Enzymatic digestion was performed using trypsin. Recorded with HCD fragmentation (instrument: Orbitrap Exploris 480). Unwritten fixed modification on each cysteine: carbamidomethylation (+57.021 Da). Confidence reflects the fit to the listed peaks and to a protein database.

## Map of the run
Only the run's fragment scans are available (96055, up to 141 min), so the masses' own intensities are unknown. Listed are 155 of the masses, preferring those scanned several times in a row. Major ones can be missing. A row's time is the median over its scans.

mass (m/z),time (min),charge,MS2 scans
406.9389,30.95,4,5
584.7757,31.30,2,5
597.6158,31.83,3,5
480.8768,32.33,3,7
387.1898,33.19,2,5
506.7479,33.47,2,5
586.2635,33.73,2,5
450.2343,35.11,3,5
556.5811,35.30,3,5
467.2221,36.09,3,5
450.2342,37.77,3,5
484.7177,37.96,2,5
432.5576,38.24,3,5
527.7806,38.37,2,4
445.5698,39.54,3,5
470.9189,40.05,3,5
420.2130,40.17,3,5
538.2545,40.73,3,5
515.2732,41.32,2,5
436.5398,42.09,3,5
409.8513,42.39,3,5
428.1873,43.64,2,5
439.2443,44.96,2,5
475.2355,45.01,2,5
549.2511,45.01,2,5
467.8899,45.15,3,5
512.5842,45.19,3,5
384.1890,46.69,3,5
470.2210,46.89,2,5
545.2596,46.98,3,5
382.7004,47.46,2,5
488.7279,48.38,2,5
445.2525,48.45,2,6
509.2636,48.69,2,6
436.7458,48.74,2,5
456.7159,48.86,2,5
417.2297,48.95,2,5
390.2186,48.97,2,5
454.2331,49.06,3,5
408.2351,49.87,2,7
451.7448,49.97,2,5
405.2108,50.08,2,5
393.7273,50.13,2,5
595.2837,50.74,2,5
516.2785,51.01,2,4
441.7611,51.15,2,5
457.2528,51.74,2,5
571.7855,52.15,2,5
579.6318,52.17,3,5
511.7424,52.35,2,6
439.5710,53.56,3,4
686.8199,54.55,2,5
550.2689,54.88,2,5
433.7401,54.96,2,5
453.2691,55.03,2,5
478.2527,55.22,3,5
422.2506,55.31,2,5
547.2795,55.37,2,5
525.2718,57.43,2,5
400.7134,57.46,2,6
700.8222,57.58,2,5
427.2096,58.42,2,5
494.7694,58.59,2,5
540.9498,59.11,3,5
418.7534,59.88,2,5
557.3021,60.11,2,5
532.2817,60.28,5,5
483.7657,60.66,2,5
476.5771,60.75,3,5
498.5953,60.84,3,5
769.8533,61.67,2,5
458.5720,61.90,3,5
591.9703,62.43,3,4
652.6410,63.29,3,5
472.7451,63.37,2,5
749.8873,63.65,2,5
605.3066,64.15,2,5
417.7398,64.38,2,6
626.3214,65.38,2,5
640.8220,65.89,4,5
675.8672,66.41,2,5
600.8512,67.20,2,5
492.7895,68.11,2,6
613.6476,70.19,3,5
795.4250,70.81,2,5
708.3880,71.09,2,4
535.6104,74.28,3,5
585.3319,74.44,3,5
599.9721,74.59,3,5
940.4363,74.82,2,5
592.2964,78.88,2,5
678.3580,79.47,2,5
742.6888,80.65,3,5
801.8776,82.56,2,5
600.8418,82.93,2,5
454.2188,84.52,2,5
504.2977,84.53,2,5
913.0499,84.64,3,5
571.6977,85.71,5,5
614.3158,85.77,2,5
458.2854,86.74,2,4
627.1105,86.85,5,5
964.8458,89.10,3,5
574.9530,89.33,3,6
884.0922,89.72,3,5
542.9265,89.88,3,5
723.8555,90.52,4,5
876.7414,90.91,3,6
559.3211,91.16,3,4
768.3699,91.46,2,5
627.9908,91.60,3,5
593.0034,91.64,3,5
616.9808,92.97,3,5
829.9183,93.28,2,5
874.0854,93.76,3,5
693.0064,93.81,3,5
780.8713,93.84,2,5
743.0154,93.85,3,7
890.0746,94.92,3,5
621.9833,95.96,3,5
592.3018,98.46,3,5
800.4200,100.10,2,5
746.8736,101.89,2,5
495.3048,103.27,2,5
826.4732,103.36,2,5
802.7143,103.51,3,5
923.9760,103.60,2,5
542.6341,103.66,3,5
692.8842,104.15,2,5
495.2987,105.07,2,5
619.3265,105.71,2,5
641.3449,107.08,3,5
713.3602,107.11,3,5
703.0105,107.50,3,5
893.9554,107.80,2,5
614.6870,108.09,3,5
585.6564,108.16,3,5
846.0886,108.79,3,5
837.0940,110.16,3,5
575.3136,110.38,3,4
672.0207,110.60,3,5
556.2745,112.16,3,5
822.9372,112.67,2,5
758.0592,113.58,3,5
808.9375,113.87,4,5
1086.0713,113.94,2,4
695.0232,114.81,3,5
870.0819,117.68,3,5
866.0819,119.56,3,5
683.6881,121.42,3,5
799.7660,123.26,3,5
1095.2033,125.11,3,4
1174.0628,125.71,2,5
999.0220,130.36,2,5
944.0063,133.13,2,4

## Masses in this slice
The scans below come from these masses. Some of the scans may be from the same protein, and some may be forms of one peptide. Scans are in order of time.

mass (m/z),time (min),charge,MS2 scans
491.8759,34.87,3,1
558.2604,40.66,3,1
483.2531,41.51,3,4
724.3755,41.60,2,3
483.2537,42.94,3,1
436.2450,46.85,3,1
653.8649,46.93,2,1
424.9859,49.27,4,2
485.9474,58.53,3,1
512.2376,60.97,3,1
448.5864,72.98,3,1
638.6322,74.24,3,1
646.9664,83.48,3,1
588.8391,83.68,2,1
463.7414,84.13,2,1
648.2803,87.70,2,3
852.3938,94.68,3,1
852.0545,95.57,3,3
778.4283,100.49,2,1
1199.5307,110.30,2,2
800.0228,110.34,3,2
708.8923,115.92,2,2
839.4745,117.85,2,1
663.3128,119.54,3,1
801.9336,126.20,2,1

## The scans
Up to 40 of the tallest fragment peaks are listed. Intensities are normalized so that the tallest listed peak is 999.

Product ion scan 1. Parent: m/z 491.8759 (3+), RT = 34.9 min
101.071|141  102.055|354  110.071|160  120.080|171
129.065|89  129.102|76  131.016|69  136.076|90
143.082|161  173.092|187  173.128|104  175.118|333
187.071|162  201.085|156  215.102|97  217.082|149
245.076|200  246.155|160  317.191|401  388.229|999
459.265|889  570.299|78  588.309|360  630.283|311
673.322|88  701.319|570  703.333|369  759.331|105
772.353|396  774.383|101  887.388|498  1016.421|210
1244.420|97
Peak annotations: no ion series assigned
What it could be: unknown
Several fragments fit a peptide of similar m/z: GASREEAADEAAAAR (3+, m/z 492.23): 129.07 -> b2; 175.12 -> y1; 246.16 -> y2; 317.19 -> y3; 388.23 -> y4; 459.27 -> y5; 588.31 -> y6; 630.28 -> b6; 701.32 -> b7; 703.33 -> y7; 887.39 -> b9; 1016.42 -> b10

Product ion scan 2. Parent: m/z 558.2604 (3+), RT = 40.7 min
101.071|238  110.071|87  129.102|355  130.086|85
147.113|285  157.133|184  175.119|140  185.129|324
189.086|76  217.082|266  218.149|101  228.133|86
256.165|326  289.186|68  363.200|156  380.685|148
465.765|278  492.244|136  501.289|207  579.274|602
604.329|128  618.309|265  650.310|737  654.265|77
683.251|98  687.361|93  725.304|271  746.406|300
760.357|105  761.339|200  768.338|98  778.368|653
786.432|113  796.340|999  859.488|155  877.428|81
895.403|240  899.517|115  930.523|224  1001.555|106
Peak annotations: 101.07 -> immonium Q; 110.07 -> immonium H; 175.12 -> y1; 189.09 -> int(TS); 217.08 -> int(SE); 228.13 -> int(VQ); 363.20 -> y3; 380.69 -> y7-H2O++; 492.24 -> y4; 579.27 -> y5; 650.31 -> y6; 654.27 -> b6; 725.30 -> b7; 760.36 -> y7-H2O; 761.34 -> y7-NH3; 778.37 -> y7; 796.34 -> b8; 877.43 -> y8; 895.40 -> b9
What it could be:
#1 LCHGADAAVQASETSR	99%
Protein: Tyrosine--tRNA ligase (tyrS2, Q1MEX3, Rhizobium johnstonii)

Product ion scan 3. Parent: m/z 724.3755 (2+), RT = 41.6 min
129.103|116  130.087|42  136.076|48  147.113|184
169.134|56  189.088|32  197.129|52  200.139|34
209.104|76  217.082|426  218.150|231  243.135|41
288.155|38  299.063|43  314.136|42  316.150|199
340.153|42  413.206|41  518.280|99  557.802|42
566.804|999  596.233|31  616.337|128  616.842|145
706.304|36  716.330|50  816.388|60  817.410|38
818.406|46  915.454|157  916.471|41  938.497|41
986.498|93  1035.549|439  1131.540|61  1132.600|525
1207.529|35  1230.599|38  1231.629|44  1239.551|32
Peak annotations: 129.10 -> y1-H2O; 130.09 -> y1-NH3; 136.08 -> immonium Y; 147.11 -> y1; 169.13 -> int(VP-CO); 189.09 -> a2; 197.13 -> int(VP); 200.14 -> y2-H2O; 217.08 -> b2; 218.15 -> y2; 288.16 -> a3; 316.15 -> b3; 413.21 -> b4; 518.28 -> y9++; 557.80 -> y10-H2O++; 566.80 -> y10++; 616.34 -> y11++; 616.84 -> y11++ isotope; 938.50 -> y8; 1035.55 -> y9; 1131.54 -> b10; 1132.60 -> y10; 1230.60 -> b11
What it could be:
#1 TDVPPSKENYVAK	99%
Protein: NADH-ubiquinone oxidoreductase subunit (RL2085, Q1MHI6, Rhizobium johnstonii)

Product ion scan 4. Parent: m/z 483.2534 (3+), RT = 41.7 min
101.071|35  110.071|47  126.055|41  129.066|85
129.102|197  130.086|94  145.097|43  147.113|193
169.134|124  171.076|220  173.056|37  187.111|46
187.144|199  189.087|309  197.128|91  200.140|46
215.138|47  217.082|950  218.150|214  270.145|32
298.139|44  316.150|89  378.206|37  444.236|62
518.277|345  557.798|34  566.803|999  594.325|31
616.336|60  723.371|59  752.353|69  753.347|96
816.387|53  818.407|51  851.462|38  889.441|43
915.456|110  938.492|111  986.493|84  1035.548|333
The same neutral mass as scan 3, at another charge and at about the same time. Recurring here: scan 3's b3, y1, y2, y8, y9, y9++, y10++ and y11++.
Peak annotations: 129.10 -> y1-H2O; 130.09 -> y1-NH3; 147.11 -> y1; 169.13 -> int(VP-CO); 189.09 -> a2; 197.13 -> int(VP); 200.14 -> y2-H2O; 217.08 -> b2; 218.15 -> y2; 298.14 -> b3-H2O; 316.15 -> b3; 378.21 -> y10+++; 518.28 -> y9++; 557.80 -> y10-H2O++; 566.80 -> y10++; 594.33 -> y5; 616.34 -> y11++; 723.37 -> y6; 851.46 -> y7; 938.49 -> y8; 1035.55 -> y9
What it could be:
#1 TDVPPSKENYVAK	99%
Protein: NADH-ubiquinone oxidoreductase subunit (RL2085, Q1MHI6, Rhizobium johnstonii)

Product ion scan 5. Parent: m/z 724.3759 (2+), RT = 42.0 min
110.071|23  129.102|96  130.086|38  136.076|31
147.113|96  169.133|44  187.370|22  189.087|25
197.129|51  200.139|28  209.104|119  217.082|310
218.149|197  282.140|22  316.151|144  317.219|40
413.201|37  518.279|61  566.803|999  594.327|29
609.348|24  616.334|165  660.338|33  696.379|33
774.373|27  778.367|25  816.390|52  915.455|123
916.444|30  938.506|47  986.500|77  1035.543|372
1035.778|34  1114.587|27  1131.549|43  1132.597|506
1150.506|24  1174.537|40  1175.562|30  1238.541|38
Same precursor as scan 3 and at about the same time. Recurring here: that scan's y1, y2, y8, y9, y9++, y10, y10++ and y11++.
Peak annotations: 129.10 -> y1-H2O; 130.09 -> y1-NH3; 136.08 -> immonium Y; 147.11 -> y1; 169.13 -> int(VP-CO); 189.09 -> a2; 197.13 -> int(VP); 200.14 -> y2-H2O; 217.08 -> b2; 218.15 -> y2; 316.15 -> b3; 317.22 -> y3; 413.20 -> b4; 518.28 -> y9++; 566.80 -> y10++; 594.33 -> y5; 616.33 -> y11++; 938.51 -> y8; 1035.54 -> y9; 1114.59 -> y10-H2O; 1131.55 -> b10; 1132.60 -> y10
What it could be:
#1 TDVPPSKENYVAK	99%
Protein: NADH-ubiquinone oxidoreductase subunit (RL2085, Q1MHI6, Rhizobium johnstonii)

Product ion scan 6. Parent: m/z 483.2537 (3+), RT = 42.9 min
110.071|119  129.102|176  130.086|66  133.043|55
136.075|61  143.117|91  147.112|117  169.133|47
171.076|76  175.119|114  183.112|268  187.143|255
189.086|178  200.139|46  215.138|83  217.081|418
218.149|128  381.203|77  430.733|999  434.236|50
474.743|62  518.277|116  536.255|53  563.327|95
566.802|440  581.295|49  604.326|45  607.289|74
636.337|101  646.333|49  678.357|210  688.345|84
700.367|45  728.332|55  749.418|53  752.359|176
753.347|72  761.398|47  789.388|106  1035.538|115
The same precursor as scan 4. Shared peaks include scan 4's b2, y1, y2, y9, y9++ and y10++.
Peak annotations: 129.10 -> y1-H2O; 130.09 -> y1-NH3; 136.08 -> immonium Y; 147.11 -> y1; 189.09 -> a2; 200.14 -> y2-H2O; 217.08 -> b2; 218.15 -> y2; 518.28 -> y9++; 566.80 -> y10++; 607.29 -> b11-NH3++; 1035.54 -> y9
What it could be:
#1 TDVPPSKENYVAK	90%
Protein: NADH-ubiquinone oxidoreductase subunit (RL2085, Q1MHI6, Rhizobium johnstonii)

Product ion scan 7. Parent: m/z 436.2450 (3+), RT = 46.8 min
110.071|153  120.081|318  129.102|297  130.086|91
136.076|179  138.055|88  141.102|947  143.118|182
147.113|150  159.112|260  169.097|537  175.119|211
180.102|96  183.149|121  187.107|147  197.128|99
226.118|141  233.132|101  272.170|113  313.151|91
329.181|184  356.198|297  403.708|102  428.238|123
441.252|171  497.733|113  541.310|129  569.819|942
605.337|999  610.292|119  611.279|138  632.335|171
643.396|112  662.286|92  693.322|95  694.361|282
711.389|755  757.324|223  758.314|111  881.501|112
Peak annotations: 141.10 -> a2; 169.10 -> b2; 175.12 -> y1; 197.13 -> int(VP); 226.12 -> b3; 272.17 -> y2; 313.15 -> b4; 329.18 -> int(AGSI); 356.20 -> y6++; 441.25 -> y8++; 541.31 -> y10++; 569.82 -> y11++; 605.34 -> y12++; 694.36 -> y6-NH3; 711.39 -> y6; 881.50 -> y8
What it could be:
#1 PAGSIAVPGERPR	99%
Protein: NADH-ubiquinone oxidoreductase subunit (RL2085, Q1MHI6, Rhizobium johnstonii)

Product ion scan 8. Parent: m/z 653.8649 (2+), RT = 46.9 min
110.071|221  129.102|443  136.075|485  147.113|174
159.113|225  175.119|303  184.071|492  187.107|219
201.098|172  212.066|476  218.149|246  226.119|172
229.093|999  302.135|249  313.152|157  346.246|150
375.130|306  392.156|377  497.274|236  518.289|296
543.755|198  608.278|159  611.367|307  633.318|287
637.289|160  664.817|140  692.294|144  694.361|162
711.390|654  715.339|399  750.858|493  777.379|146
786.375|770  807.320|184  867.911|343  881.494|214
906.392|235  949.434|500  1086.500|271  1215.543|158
Same neutral mass as scan 7, at another charge and at about the same time. Shared peaks include that scan's b3, b4, y1, y6 and y8.
Peak annotations: 175.12 -> y1; 226.12 -> b3; 313.15 -> b4; 497.27 -> b6; 518.29 -> b11++; 694.36 -> y6-NH3; 711.39 -> y6; 881.49 -> y8
What it could be:
#1 PAGSIAVPGERPR	99%
Protein: NADH-ubiquinone oxidoreductase subunit (RL2085, Q1MHI6, Rhizobium johnstonii)

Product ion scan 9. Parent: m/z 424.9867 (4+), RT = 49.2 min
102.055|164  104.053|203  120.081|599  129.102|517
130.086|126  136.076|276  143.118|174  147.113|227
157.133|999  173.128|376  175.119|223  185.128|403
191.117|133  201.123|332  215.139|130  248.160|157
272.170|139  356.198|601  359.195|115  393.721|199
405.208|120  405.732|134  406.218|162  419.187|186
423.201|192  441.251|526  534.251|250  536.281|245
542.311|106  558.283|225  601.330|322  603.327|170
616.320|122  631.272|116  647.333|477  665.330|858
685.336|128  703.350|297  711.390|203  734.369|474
Against scan 8, the neutral mass is about 390.20 Da heavier. The peaks in common include scan 8's y1 and y6. Shifted by that mass: that scan's b3 to 616.32 (b6 here), b4 to 703.35 (b7 here).
Peak annotations: 102.06 -> immonium E; 136.08 -> immonium Y; 175.12 -> y1; 272.17 -> y2; 356.20 -> y6++; 405.73 -> y7++; 441.25 -> y8++; 616.32 -> b6; 685.34 -> b7-H2O; 703.35 -> b7; 711.39 -> y6
What it could be:
#1 AYRPAGSIAVPGERPR	99%
Protein: NADH-ubiquinone oxidoreductase subunit (RL2085, Q1MHI6, Rhizobium johnstonii)

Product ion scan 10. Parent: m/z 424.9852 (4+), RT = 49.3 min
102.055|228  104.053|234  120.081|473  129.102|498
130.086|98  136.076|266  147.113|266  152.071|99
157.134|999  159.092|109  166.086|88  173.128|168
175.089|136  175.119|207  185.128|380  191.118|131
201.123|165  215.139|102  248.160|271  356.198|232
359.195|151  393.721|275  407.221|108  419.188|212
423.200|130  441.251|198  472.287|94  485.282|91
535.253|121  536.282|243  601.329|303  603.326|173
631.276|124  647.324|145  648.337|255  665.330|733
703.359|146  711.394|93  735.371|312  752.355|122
Same precursor as scan 9 and at about the same time. Shared peaks include scan 9's b7, y1, y6, y6++ and y8++.
Peak annotations: 102.06 -> immonium E; 136.08 -> immonium Y; 175.12 -> y1; 356.20 -> y6++; 441.25 -> y8++; 703.36 -> b7; 711.39 -> y6
What it could be:
#1 AYRPAGSIAVPGERPR	55%
Protein: NADH-ubiquinone oxidoreductase subunit (RL2085, Q1MHI6, Rhizobium johnstonii), if the peptide is right

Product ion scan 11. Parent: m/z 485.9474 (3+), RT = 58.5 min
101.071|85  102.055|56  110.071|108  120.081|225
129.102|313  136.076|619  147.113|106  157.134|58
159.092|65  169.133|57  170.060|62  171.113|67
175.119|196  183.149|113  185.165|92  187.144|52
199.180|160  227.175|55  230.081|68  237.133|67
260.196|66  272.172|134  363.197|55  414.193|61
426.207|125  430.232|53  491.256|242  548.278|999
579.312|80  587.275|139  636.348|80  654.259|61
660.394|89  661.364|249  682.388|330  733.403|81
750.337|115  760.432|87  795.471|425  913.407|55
Peak annotations: 171.11 -> int(LG); 175.12 -> y1; 199.18 -> int(LL-CO); 227.18 -> int(LL); 363.20 -> y3; 491.26 -> y5; 548.28 -> y6; 661.36 -> y7; 682.39 -> b7; 795.47 -> b8
What it could be:
#1 TGNKPIALLGGATSR	90%
Protein: Tyrosine--tRNA ligase (tyrS2, Q1MEX3, Rhizobium johnstonii)

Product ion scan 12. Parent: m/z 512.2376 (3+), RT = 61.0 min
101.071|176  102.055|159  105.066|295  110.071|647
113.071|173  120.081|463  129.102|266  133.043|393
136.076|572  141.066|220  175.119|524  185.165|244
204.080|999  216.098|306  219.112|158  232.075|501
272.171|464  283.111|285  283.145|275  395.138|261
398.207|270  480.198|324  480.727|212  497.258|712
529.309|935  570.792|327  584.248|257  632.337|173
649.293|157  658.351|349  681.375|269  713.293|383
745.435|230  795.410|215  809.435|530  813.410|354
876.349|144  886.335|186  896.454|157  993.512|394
Peak annotations: 102.06 -> immonium E; 110.07 -> immonium H; 120.08 -> immonium F; 133.04 -> a1; 136.08 -> immonium Y; 175.12 -> y1; 204.08 -> a2; 232.08 -> b2; 395.14 -> b3; 398.21 -> y7++; 497.26 -> y9++; 529.31 -> y5; 570.79 -> y10++; 649.29 -> int(PTHEPS); 658.35 -> y6; 795.41 -> y7; 896.45 -> y8; 993.51 -> y9
What it could be:
#1 CAYFPTHEPSGLR	90%
Protein: LuxR/GerE family transcriptional regulator (RL0919, Q1MKT8, Rhizobium johnstonii)

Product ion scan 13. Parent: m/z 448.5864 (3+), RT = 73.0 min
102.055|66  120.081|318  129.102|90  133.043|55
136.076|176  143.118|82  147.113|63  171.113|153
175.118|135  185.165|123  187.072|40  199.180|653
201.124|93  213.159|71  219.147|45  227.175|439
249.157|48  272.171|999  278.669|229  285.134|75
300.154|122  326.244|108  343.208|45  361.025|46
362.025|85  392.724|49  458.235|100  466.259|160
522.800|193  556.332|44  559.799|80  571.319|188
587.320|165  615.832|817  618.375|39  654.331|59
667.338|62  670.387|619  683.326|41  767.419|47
Peak annotations: 102.06 -> immonium E; 120.08 -> immonium F; 143.12 -> a2; 171.11 -> b2; 175.12 -> y1; 278.67 -> y5++; 300.15 -> b3; 343.21 -> y3; 392.72 -> y7++; 466.26 -> y8++; 522.80 -> y9++; 556.33 -> y5; 587.32 -> y10++; 615.83 -> y11++; 654.33 -> y6-NH3; 767.42 -> y7-NH3
What it could be:
#1 IGELFLDGRPAR	99%
Protein: Cytosine deaminase (codA, Q1M947, Rhizobium johnstonii)
Looks chimeric with: LIVIADPR (2+, m/z 448.78): 227.18 -> b2; 272.17 -> y2; 326.24 -> b3; 458.24 -> y4; 571.32 -> y5; 670.39 -> y6

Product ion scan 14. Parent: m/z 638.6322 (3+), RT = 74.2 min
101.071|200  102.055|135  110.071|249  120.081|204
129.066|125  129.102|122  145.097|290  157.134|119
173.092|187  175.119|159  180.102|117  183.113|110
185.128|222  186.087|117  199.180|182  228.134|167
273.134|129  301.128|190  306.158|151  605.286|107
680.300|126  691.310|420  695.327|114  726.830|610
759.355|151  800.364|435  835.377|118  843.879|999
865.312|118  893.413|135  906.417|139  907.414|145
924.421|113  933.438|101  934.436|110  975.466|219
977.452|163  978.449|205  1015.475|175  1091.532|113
Peak annotations: 101.07 -> a2; 102.06 -> immonium E; 120.08 -> immonium F; 129.07 -> b2; 175.12 -> y1; 228.13 -> b3; 306.16 -> y2; 605.29 -> y10++; 680.30 -> y6; 691.31 -> y12++; 726.83 -> y13++; 800.36 -> y14++; 843.88 -> y15++; 893.41 -> y16++; 906.42 -> y8-H2O; 907.41 -> y8-H2O isotope; 924.42 -> y8
What it could be:
#1 GAVSFAGDREPFSSAEMR	99%
Protein: LuxR/GerE family transcriptional regulator (RL0919, Q1MKT8, Rhizobium johnstonii)

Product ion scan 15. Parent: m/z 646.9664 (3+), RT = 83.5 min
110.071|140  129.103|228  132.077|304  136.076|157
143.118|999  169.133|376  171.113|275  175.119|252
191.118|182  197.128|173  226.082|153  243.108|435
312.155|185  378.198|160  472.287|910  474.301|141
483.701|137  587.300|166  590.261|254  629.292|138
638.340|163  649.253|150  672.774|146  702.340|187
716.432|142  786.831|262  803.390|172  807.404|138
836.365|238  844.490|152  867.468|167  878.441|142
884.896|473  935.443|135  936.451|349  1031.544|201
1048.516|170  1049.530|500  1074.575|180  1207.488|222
Peak annotations: 110.07 -> immonium H; 143.12 -> a2; 169.13 -> int(PV-CO); 171.11 -> b2; 175.12 -> y1; 197.13 -> int(PV); 312.16 -> int(PVD); 472.29 -> y4; 590.26 -> y15+++; 672.77 -> y11++; 702.34 -> y6; 786.83 -> y13++; 803.39 -> y7; 836.37 -> y14++; 884.90 -> y15++; 1207.49 -> y10
What it could be:
#1 GLPVDIHCDETDDPLSR	99%
Protein: Cytosine deaminase (codA, Q1M947, Rhizobium johnstonii)
Looks chimeric with: AFTEQEISVLR (2+, m/z 646.85): 474.30 -> y4; 716.43 -> y6; 844.49 -> y7; 1074.58 -> y9

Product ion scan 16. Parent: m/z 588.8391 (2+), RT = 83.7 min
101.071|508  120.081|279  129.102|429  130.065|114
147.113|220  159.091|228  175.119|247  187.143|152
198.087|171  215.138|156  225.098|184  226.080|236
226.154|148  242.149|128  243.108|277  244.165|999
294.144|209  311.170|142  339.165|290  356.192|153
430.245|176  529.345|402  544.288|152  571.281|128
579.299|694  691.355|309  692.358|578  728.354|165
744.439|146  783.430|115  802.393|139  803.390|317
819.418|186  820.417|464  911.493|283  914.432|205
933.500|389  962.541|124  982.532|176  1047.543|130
Peak annotations: 101.07 -> immonium Q; 120.08 -> immonium F; 175.12 -> y1; 187.14 -> a2; 215.14 -> b2; 744.44 -> y7; 962.54 -> y9
What it could be:
#1 LTAFGQTVALR	45%
#2 YSSKRPLTPK	10%
Protein: HTH-type transcriptional regulator TtuA (oxyR, Q1M499, Rhizobium johnstonii), if the peptide is right
Looks chimeric with: QNLQFNWPK (2+, m/z 587.80): 147.11 -> y1; 243.11 -> b2; 244.17 -> y2; 356.19 -> b3; 430.25 -> y3; 544.29 -> y4; 691.36 -> y5; 819.42 -> y6

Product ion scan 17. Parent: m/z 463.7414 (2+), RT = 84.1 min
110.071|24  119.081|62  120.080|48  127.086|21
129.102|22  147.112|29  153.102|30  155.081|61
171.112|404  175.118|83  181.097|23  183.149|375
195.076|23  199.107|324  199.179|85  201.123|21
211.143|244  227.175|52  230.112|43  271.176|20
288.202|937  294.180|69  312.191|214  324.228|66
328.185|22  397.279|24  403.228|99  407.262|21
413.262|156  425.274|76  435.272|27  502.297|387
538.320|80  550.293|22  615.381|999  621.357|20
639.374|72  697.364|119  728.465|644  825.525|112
Peak annotations: 120.08 -> immonium F; 175.12 -> y1; 230.11 -> b2; 435.27 -> y3; 550.29 -> y4; 697.36 -> y5
What it could be:
#1 TQFDIFR	55%
Protein: LuxR/GerE family transcriptional regulator (RL0919, Q1MKT8, Rhizobium johnstonii), if the peptide is right
Looks chimeric with: TPILVDLR (2+, m/z 463.79): 199.11 -> b2; 288.20 -> y2; 312.19 -> b3; 403.23 -> y3; 425.27 -> b4; 502.30 -> y4; 615.38 -> y5; 728.47 -> y6

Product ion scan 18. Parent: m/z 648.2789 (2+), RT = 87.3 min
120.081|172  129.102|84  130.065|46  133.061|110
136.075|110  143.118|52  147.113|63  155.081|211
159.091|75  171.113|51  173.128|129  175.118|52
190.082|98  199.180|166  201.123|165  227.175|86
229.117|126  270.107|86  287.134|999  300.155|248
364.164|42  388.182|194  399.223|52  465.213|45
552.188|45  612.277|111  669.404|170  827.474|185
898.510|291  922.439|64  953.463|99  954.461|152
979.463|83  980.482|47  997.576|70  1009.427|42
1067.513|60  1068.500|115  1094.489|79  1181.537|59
Peak annotations: 133.06 -> y1; 136.08 -> immonium Y; 159.09 -> immonium W; 173.13 -> a2; 190.08 -> y2; 201.12 -> b2; 270.11 -> y3-NH3; 287.13 -> y3; 388.18 -> y4; 1009.43 -> b9
What it could be:
#1 VTGDYDAWTPGN	90%
Protein: NADH-ubiquinone oxidoreductase subunit (RL2085, Q1MHI6, Rhizobium johnstonii)

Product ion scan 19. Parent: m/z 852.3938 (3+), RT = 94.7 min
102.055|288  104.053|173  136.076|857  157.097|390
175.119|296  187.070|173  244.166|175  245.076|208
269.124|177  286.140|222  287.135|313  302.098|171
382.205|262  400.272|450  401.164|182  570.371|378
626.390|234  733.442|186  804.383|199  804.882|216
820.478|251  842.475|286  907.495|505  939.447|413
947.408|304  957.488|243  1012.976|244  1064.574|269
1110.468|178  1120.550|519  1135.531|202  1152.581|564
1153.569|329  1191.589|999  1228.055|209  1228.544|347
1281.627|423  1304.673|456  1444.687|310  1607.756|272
Peak annotations: 102.06 -> immonium E; 104.05 -> immonium M; 136.08 -> immonium Y; 157.10 -> b2; 175.12 -> y1; 187.07 -> int(GE); 245.08 -> int(ED); 286.14 -> b3; 302.10 -> int(GED); 400.27 -> y3; 401.16 -> b4; 570.37 -> y5; 733.44 -> y6; 804.38 -> y14++; 804.88 -> y14++ isotope; 820.48 -> y7; 907.50 -> y8; 939.45 -> y17++; 947.41 -> b9; 1012.98 -> y18++; 1110.47 -> b10; 1152.58 -> y11; 1228.06 -> y22++; 1281.63 -> y12; 1444.69 -> y13; 1607.76 -> y14
What it could be:
#1 VGEDEFGNVYYEGGMSSYGLPKR as its M+1 isotope	99%
Protein: NADH-ubiquinone oxidoreductase subunit (RL2085, Q1MHI6, Rhizobium johnstonii)

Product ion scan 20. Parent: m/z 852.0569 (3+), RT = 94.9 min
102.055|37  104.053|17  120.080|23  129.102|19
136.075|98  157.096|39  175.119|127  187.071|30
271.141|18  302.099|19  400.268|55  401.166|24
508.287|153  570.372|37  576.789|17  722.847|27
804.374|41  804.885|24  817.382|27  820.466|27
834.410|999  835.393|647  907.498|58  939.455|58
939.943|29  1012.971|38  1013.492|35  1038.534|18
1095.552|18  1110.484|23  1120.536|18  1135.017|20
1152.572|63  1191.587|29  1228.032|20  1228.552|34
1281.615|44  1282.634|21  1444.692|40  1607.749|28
Peak annotations: 102.06 -> immonium E; 104.05 -> immonium M; 120.08 -> immonium F; 129.10 -> a2; 136.08 -> immonium Y; 157.10 -> b2; 175.12 -> y1; 271.14 -> int(GNV); 302.10 -> int(GED); 400.27 -> y3; 401.17 -> b4; 570.37 -> y5; 576.79 -> y11++; 722.85 -> y13++; 804.37 -> y14++; 820.47 -> y7; 907.50 -> y8; 939.46 -> y17++; 1012.97 -> y18++; 1038.53 -> y9; 1095.55 -> y10; 1110.48 -> b10; 1135.02 -> y20++; 1152.57 -> y11; 1228.03 -> y22++; 1281.62 -> y12; 1444.69 -> y13; 1607.75 -> y14
What it could be:
#1 VGEDEFGNVYYEGGMSSYGLPKR	99%
Protein: NADH-ubiquinone oxidoreductase subunit (RL2085, Q1MHI6, Rhizobium johnstonii)

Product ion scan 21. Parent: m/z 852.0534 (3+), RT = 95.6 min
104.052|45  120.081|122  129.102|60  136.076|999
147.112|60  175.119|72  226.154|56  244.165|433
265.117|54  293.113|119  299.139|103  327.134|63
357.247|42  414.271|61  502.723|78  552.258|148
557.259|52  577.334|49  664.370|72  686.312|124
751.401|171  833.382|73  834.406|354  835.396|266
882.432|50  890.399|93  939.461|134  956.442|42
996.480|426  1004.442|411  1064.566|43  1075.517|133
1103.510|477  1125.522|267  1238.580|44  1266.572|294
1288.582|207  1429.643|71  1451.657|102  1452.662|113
Peak annotations: 104.05 -> immonium M; 120.08 -> b2-NH3++; 129.10 -> y1-H2O; 136.08 -> immonium Y; 147.11 -> y1; 226.15 -> y2-H2O; 244.17 -> y2; 265.12 -> int(YE-CO); 293.11 -> int(YE); 299.14 -> int(YY-CO); 327.13 -> int(YY); 357.25 -> y3; 414.27 -> y4; 502.72 -> b9++; 552.26 -> b10++; 557.26 -> b5; 577.33 -> y5; 664.37 -> y6; 686.31 -> b6; 751.40 -> y7; 833.38 -> b7; 882.43 -> y8; 890.40 -> b8; 939.46 -> y9; 996.48 -> y10; 1004.44 -> b9; 1075.52 -> a10; 1103.51 -> b10; 1125.52 -> y11; 1238.58 -> a11; 1266.57 -> b11; 1288.58 -> y12; 1429.64 -> b12; 1451.66 -> y13; 1452.66 -> y13 isotope
What it could be:
#1 RVGEDEFGNVYYEGGMSSYGLPK	99%
Protein: NADH-ubiquinone oxidoreductase subunit (RL2085, Q1MHI6, Rhizobium johnstonii)

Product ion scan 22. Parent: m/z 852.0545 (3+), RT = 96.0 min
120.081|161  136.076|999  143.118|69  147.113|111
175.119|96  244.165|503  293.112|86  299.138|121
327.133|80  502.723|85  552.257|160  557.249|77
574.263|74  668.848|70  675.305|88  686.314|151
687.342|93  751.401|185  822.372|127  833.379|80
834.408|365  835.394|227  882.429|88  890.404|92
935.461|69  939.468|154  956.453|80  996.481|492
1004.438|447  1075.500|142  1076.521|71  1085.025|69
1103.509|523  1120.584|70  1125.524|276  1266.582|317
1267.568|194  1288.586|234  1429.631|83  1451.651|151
Same precursor as scan 21 and at about the same time. The peaks in common include scan 21's y2, y7, y8, y9, y10, y11, y12 and y13.
Peak annotations: 120.08 -> b2-NH3++; 136.08 -> immonium Y; 147.11 -> y1; 244.17 -> y2; 293.11 -> int(YE); 299.14 -> int(YY-CO); 327.13 -> int(YY); 502.72 -> b9++; 552.26 -> b10++; 686.31 -> b6; 751.40 -> y7; 833.38 -> b7; 882.43 -> y8; 890.40 -> b8; 939.47 -> y9; 996.48 -> y10; 1004.44 -> b9; 1103.51 -> b10; 1125.52 -> y11; 1266.58 -> b11; 1288.59 -> y12; 1429.63 -> b12; 1451.65 -> y13
What it could be:
#1 RVGEDEFGNVYYEGGMSSYGLPK	99%
Protein: NADH-ubiquinone oxidoreductase subunit (RL2085, Q1MHI6, Rhizobium johnstonii)

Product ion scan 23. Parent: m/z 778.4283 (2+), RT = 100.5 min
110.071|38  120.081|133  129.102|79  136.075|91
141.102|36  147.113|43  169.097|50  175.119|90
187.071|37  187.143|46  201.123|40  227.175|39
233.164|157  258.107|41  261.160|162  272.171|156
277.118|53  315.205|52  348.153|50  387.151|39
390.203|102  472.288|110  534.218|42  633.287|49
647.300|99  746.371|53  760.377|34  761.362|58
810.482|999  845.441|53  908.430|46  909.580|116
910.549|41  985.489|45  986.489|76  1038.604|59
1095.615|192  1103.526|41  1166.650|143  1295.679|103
Peak annotations: 120.08 -> immonium F; 141.10 -> int(PA-CO); 169.10 -> int(PA); 175.12 -> y1; 187.07 -> int(GE); 201.12 -> int(TV); 233.16 -> a2; 258.11 -> int(EAG); 261.16 -> b2; 277.12 -> int(FE); 348.15 -> int(FEA); 387.15 -> int(EAGE); 390.20 -> b3; 472.29 -> y4; 647.30 -> b6; 746.37 -> b7; 810.48 -> y8; 1038.60 -> y10; 1095.62 -> y11; 1166.65 -> y12
What it could be:
#1 IFEAGEVPAGLPTVR	99%
Protein: Tyrosine--tRNA ligase (tyrS2, Q1MEX3, Rhizobium johnstonii)

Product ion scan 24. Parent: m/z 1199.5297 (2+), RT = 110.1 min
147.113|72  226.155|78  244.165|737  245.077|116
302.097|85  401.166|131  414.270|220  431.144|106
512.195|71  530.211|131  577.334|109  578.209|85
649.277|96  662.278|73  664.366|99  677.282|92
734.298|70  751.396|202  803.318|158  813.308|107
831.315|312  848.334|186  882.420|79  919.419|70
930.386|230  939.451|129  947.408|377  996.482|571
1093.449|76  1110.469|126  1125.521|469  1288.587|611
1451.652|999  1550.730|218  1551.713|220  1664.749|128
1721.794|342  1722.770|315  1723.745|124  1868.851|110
Relative to scan 21, the neutral mass is about 156.09 Da lighter. Shared peaks include that scan's y5, y6, y7, y9, y10, y11, y12 and y13. Moved by the same mass: scan 21's b5 to 401.17 (b4 here), b6 to 530.21 (b5 here), b7 to 677.28 (b6 here), b8 to 734.30 (b7 here), b9 to 848.33 (b8 here).
Peak annotations: 147.11 -> y1; 226.16 -> y2-H2O; 244.17 -> y2; 245.08 -> int(ED); 302.10 -> int(GED); 401.17 -> b4; 414.27 -> y4; 431.14 -> int(GEDE); 512.20 -> b5-H2O; 530.21 -> b5; 577.33 -> y5; 664.37 -> y6; 677.28 -> b6; 734.30 -> b7; 751.40 -> y7; 831.32 -> b8-NH3; 848.33 -> b8; 919.42 -> a9; 930.39 -> b9-NH3; 939.45 -> y9; 947.41 -> b9; 996.48 -> y10; 1093.45 -> b10-NH3; 1110.47 -> b10; 1125.52 -> y11; 1288.59 -> y12; 1451.65 -> y13; 1550.73 -> y14; 1664.75 -> y15; 1721.79 -> y16; 1868.85 -> y17
What it could be:
#1 VGEDEFGNVYYEGGMSSYGLPK	99%
Protein: NADH-ubiquinone oxidoreductase subunit (RL2085, Q1MHI6, Rhizobium johnstonii)

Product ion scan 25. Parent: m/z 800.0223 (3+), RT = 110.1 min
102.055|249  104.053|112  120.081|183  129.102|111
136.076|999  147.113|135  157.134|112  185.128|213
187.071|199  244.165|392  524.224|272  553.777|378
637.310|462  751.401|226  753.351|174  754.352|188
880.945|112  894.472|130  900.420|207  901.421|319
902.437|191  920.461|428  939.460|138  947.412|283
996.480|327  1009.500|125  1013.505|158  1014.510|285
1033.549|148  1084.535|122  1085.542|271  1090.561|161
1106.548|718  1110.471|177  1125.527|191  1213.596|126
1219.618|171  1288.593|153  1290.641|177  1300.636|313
Same neutral mass as scan 24, in a different charge state and at about the same time. Recurring here: scan 24's b10, y1, y2, y7, y9, y10, y11 and y12.
Peak annotations: 102.06 -> immonium E; 104.05 -> immonium M; 120.08 -> immonium F; 129.10 -> a2; 136.08 -> immonium Y; 147.11 -> y1; 244.17 -> y2; 751.40 -> y7; 939.46 -> y9; 947.41 -> b9; 996.48 -> y10; 1110.47 -> b10; 1125.53 -> y11; 1288.59 -> y12
What it could be:
#1 VGEDEFGNVYYEGGMSSYGLPK	90%
Protein: NADH-ubiquinone oxidoreductase subunit (RL2085, Q1MHI6, Rhizobium johnstonii)

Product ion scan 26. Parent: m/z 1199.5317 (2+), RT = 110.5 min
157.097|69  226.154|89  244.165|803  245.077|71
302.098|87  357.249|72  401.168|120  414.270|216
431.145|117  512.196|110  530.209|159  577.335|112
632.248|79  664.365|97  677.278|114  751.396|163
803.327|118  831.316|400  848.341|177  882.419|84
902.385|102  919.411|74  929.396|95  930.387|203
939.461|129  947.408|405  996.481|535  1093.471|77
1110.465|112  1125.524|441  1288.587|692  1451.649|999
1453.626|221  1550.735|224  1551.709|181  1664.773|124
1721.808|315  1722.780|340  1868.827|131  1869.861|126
Same neutral mass as scan 25, in a different charge state and at about the same time. Shared peaks include scan 25's b9, b10, y2, y7, y9, y10, y11 and y12.
Peak annotations: 157.10 -> b2; 226.15 -> y2-H2O; 244.17 -> y2; 245.08 -> int(ED); 302.10 -> int(GED); 357.25 -> y3; 401.17 -> b4; 414.27 -> y4; 512.20 -> b5-H2O; 530.21 -> b5; 577.34 -> y5; 664.37 -> y6; 677.28 -> b6; 751.40 -> y7; 831.32 -> b8-NH3; 848.34 -> b8; 919.41 -> a9; 929.40 -> b9-H2O; 930.39 -> b9-NH3; 939.46 -> y9; 947.41 -> b9; 996.48 -> y10; 1110.47 -> b10; 1125.52 -> y11; 1288.59 -> y12; 1451.65 -> y13; 1550.74 -> y14; 1664.77 -> y15
What it could be:
#1 VGEDEFGNVYYEGGMSSYGLPK	99%
Protein: NADH-ubiquinone oxidoreductase subunit (RL2085, Q1MHI6, Rhizobium johnstonii)

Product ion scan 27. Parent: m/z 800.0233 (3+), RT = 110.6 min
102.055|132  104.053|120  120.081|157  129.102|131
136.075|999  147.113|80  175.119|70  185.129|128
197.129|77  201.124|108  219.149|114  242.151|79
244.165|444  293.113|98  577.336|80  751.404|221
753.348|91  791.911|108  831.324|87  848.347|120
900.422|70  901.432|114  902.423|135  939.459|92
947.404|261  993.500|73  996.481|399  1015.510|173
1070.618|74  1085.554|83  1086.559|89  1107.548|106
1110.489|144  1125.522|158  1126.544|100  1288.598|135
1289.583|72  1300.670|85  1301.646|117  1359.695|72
The same neutral mass as scan 26, in a different charge state and at about the same time. Shared peaks include that scan's b10, y2, y5, y7, y9, y10, y11 and y12.
Peak annotations: 102.06 -> immonium E; 104.05 -> immonium M; 120.08 -> immonium F; 129.10 -> a2; 136.08 -> immonium Y; 147.11 -> y1; 244.17 -> y2; 293.11 -> int(YE); 577.34 -> y5; 751.40 -> y7; 831.32 -> b8-NH3; 848.35 -> b8; 939.46 -> y9; 947.40 -> b9; 996.48 -> y10; 1110.49 -> b10; 1125.52 -> y11; 1288.60 -> y12
What it could be:
#1 VGEDEFGNVYYEGGMSSYGLPK	90%
Protein: NADH-ubiquinone oxidoreductase subunit (RL2085, Q1MHI6, Rhizobium johnstonii)

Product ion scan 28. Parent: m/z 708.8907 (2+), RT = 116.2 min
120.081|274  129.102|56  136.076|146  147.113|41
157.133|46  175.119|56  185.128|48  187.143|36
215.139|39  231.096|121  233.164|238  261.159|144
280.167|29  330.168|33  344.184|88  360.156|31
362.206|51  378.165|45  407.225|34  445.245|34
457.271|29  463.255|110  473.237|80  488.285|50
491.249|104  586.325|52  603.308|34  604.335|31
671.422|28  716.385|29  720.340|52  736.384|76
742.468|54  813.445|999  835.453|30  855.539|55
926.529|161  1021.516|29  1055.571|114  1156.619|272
Peak annotations: 120.08 -> immonium F; 157.13 -> int(IA-CO); 175.12 -> y1; 185.13 -> int(IA); 231.10 -> int(TE); 233.16 -> a2; 261.16 -> b2; 344.18 -> int(TEL); 360.16 -> int(FTE-H2O); 362.21 -> b3; 378.17 -> int(FTE); 407.23 -> y7++; 463.26 -> a4; 473.24 -> b4-H2O; 488.29 -> y4; 491.25 -> b4; 586.33 -> b5-H2O; 603.31 -> y5; 604.34 -> b5; 813.45 -> y7; 926.53 -> y8; 1055.57 -> y9; 1156.62 -> y10
What it could be:
#1 LFTELPLDEIAR	99%
Protein: Tyrosine--tRNA ligase (tyrS2, Q1MEX3, Rhizobium johnstonii)

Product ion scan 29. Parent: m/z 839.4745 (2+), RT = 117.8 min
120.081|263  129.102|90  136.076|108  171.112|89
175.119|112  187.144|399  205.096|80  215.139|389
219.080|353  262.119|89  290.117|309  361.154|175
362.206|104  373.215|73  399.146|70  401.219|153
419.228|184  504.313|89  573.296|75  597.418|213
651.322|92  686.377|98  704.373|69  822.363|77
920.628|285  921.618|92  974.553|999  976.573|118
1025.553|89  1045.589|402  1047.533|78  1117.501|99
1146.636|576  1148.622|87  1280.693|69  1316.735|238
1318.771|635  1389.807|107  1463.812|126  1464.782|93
Peak annotations: 120.08 -> immonium F; 129.10 -> y1-H2O; 171.11 -> int(GL); 187.14 -> a2; 205.10 -> int(FG); 215.14 -> b2; 362.21 -> b3; 401.22 -> b4-H2O; 419.23 -> b4; 651.32 -> y7; 974.55 -> y10; 1045.59 -> y11; 1146.64 -> y12; 1316.74 -> b13; 1463.81 -> y15
What it could be:
#1 TLFGLTAPLLTTSSGAK	99%
Protein: Tyrosine--tRNA ligase (tyrS2, Q1MEX3, Rhizobium johnstonii)

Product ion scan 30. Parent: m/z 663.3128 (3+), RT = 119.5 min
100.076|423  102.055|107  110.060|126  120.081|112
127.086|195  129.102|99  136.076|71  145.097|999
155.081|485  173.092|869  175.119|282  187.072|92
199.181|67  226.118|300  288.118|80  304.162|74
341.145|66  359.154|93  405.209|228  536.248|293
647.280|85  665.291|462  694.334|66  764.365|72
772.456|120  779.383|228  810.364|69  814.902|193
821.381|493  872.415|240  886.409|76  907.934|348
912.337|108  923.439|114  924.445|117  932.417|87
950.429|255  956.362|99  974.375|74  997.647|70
Peak annotations: no ion series assigned
What it could be: no reliable match

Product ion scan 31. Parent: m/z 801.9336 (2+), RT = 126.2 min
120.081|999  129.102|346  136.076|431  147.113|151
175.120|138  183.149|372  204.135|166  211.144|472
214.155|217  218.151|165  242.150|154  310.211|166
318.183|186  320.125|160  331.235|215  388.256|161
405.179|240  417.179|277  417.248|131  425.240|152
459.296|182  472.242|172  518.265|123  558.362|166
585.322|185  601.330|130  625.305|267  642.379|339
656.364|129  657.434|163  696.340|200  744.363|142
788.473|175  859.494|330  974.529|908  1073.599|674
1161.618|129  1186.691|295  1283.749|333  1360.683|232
Peak annotations: 120.08 -> immonium F; 129.10 -> y1-H2O; 147.11 -> y1; 183.15 -> int(PL-CO); 211.14 -> int(PL); 218.15 -> y2; 242.15 -> int(AGL); 310.21 -> int(PLV); 320.13 -> b3; 331.24 -> y3; 388.26 -> y4; 417.18 -> b4; 425.24 -> int(PLVD); 459.30 -> y5; 558.36 -> y6; 642.38 -> y13++; 657.43 -> y7; 744.36 -> b7; 788.47 -> y8; 974.53 -> y10; 1073.60 -> y11; 1186.69 -> y12; 1283.75 -> y13
What it could be:
#1 GDFPLVDAMVVAGLAK	99%
Protein: Tyrosine--tRNA ligase (tyrS2, Q1MEX3, Rhizobium johnstonii)

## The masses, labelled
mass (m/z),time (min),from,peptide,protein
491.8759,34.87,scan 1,unknown,-
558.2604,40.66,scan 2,LCHGADAAVQASETSR,tyrS2
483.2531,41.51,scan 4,TDVPPSKENYVAK,NADH-ubiquinone oxidoreductase subunit (Q1MHI6)
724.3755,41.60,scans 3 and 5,TDVPPSKENYVAK,NADH-ubiquinone oxidoreductase subunit (Q1MHI6)
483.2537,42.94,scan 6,TDVPPSKENYVAK,NADH-ubiquinone oxidoreductase subunit (Q1MHI6)
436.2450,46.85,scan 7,PAGSIAVPGERPR,NADH-ubiquinone oxidoreductase subunit (Q1MHI6)
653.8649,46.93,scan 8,PAGSIAVPGERPR,NADH-ubiquinone oxidoreductase subunit (Q1MHI6)
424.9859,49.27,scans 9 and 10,AYRPAGSIAVPGERPR,NADH-ubiquinone oxidoreductase subunit (Q1MHI6)
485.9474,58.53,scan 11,TGNKPIALLGGATSR,tyrS2
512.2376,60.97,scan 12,CAYFPTHEPSGLR,LuxR/GerE family transcriptional regulator (Q1MKT8)
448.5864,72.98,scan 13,IGELFLDGRPAR,codA
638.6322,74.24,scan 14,GAVSFAGDREPFSSAEMR,LuxR/GerE family transcriptional regulator (Q1MKT8)
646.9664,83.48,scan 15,GLPVDIHCDETDDPLSR,codA
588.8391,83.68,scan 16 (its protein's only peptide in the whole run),LTAFGQTVALR (only a guess),"oxyR, if the peptide is right (rests on one peptide)"
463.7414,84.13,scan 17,TQFDIFR (uncertain),"LuxR/GerE family transcriptional regulator (Q1MKT8), if the peptide is right"
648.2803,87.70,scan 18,VTGDYDAWTPGN,NADH-ubiquinone oxidoreductase subunit (Q1MHI6)
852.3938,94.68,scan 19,VGEDEFGNVYYEGGMSSYGLPKR as its M+1 isotope,NADH-ubiquinone oxidoreductase subunit (Q1MHI6)
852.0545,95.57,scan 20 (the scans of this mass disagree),VGEDEFGNVYYEGGMSSYGLPKR,NADH-ubiquinone oxidoreductase subunit (Q1MHI6)
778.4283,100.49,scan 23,IFEAGEVPAGLPTVR,tyrS2
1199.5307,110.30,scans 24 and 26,VGEDEFGNVYYEGGMSSYGLPK,NADH-ubiquinone oxidoreductase subunit (Q1MHI6)
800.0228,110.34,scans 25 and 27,VGEDEFGNVYYEGGMSSYGLPK,NADH-ubiquinone oxidoreductase subunit (Q1MHI6)
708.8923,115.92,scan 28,LFTELPLDEIAR,tyrS2
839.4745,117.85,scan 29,TLFGLTAPLLTTSSGAK,tyrS2
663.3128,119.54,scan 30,unknown,-
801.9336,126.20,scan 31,GDFPLVDAMVVAGLAK,tyrS2

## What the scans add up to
- Scans 2, 11, 23, 28, 29 and 31: 6 peptides of Tyrosine--tRNA ligase (tyrS2, Q1MEX3, Rhizobium johnstonii). These scans cover residues 72-86, 226-242, 281-292, 315-330, 332-346 and 353-368 of its 421 residues.
- Scans 3, 4, 5, 6, 7, 8, 9, 18, 19, 20, 21, 22, 24, 25, 26 and 27: 7 peptides of NADH-ubiquinone oxidoreductase subunit (RL2085, Q1MHI6, Rhizobium johnstonii). These scans cover residues 29-52, 77-89 and 105-132 of its 132 residues. Scan 10 may belong here too.
- Scans 12 and 14: 2 peptides of LuxR/GerE family transcriptional regulator (RL0919, Q1MKT8, Rhizobium johnstonii). These scans cover residues 127-157 of its 245 residues. Scan 17 may belong here too.
- Scans 13 and 15: 2 peptides of Cytosine deaminase (codA, Q1M947, Rhizobium johnstonii). These scans cover residues 204-220 and 407-418 of its 429 residues.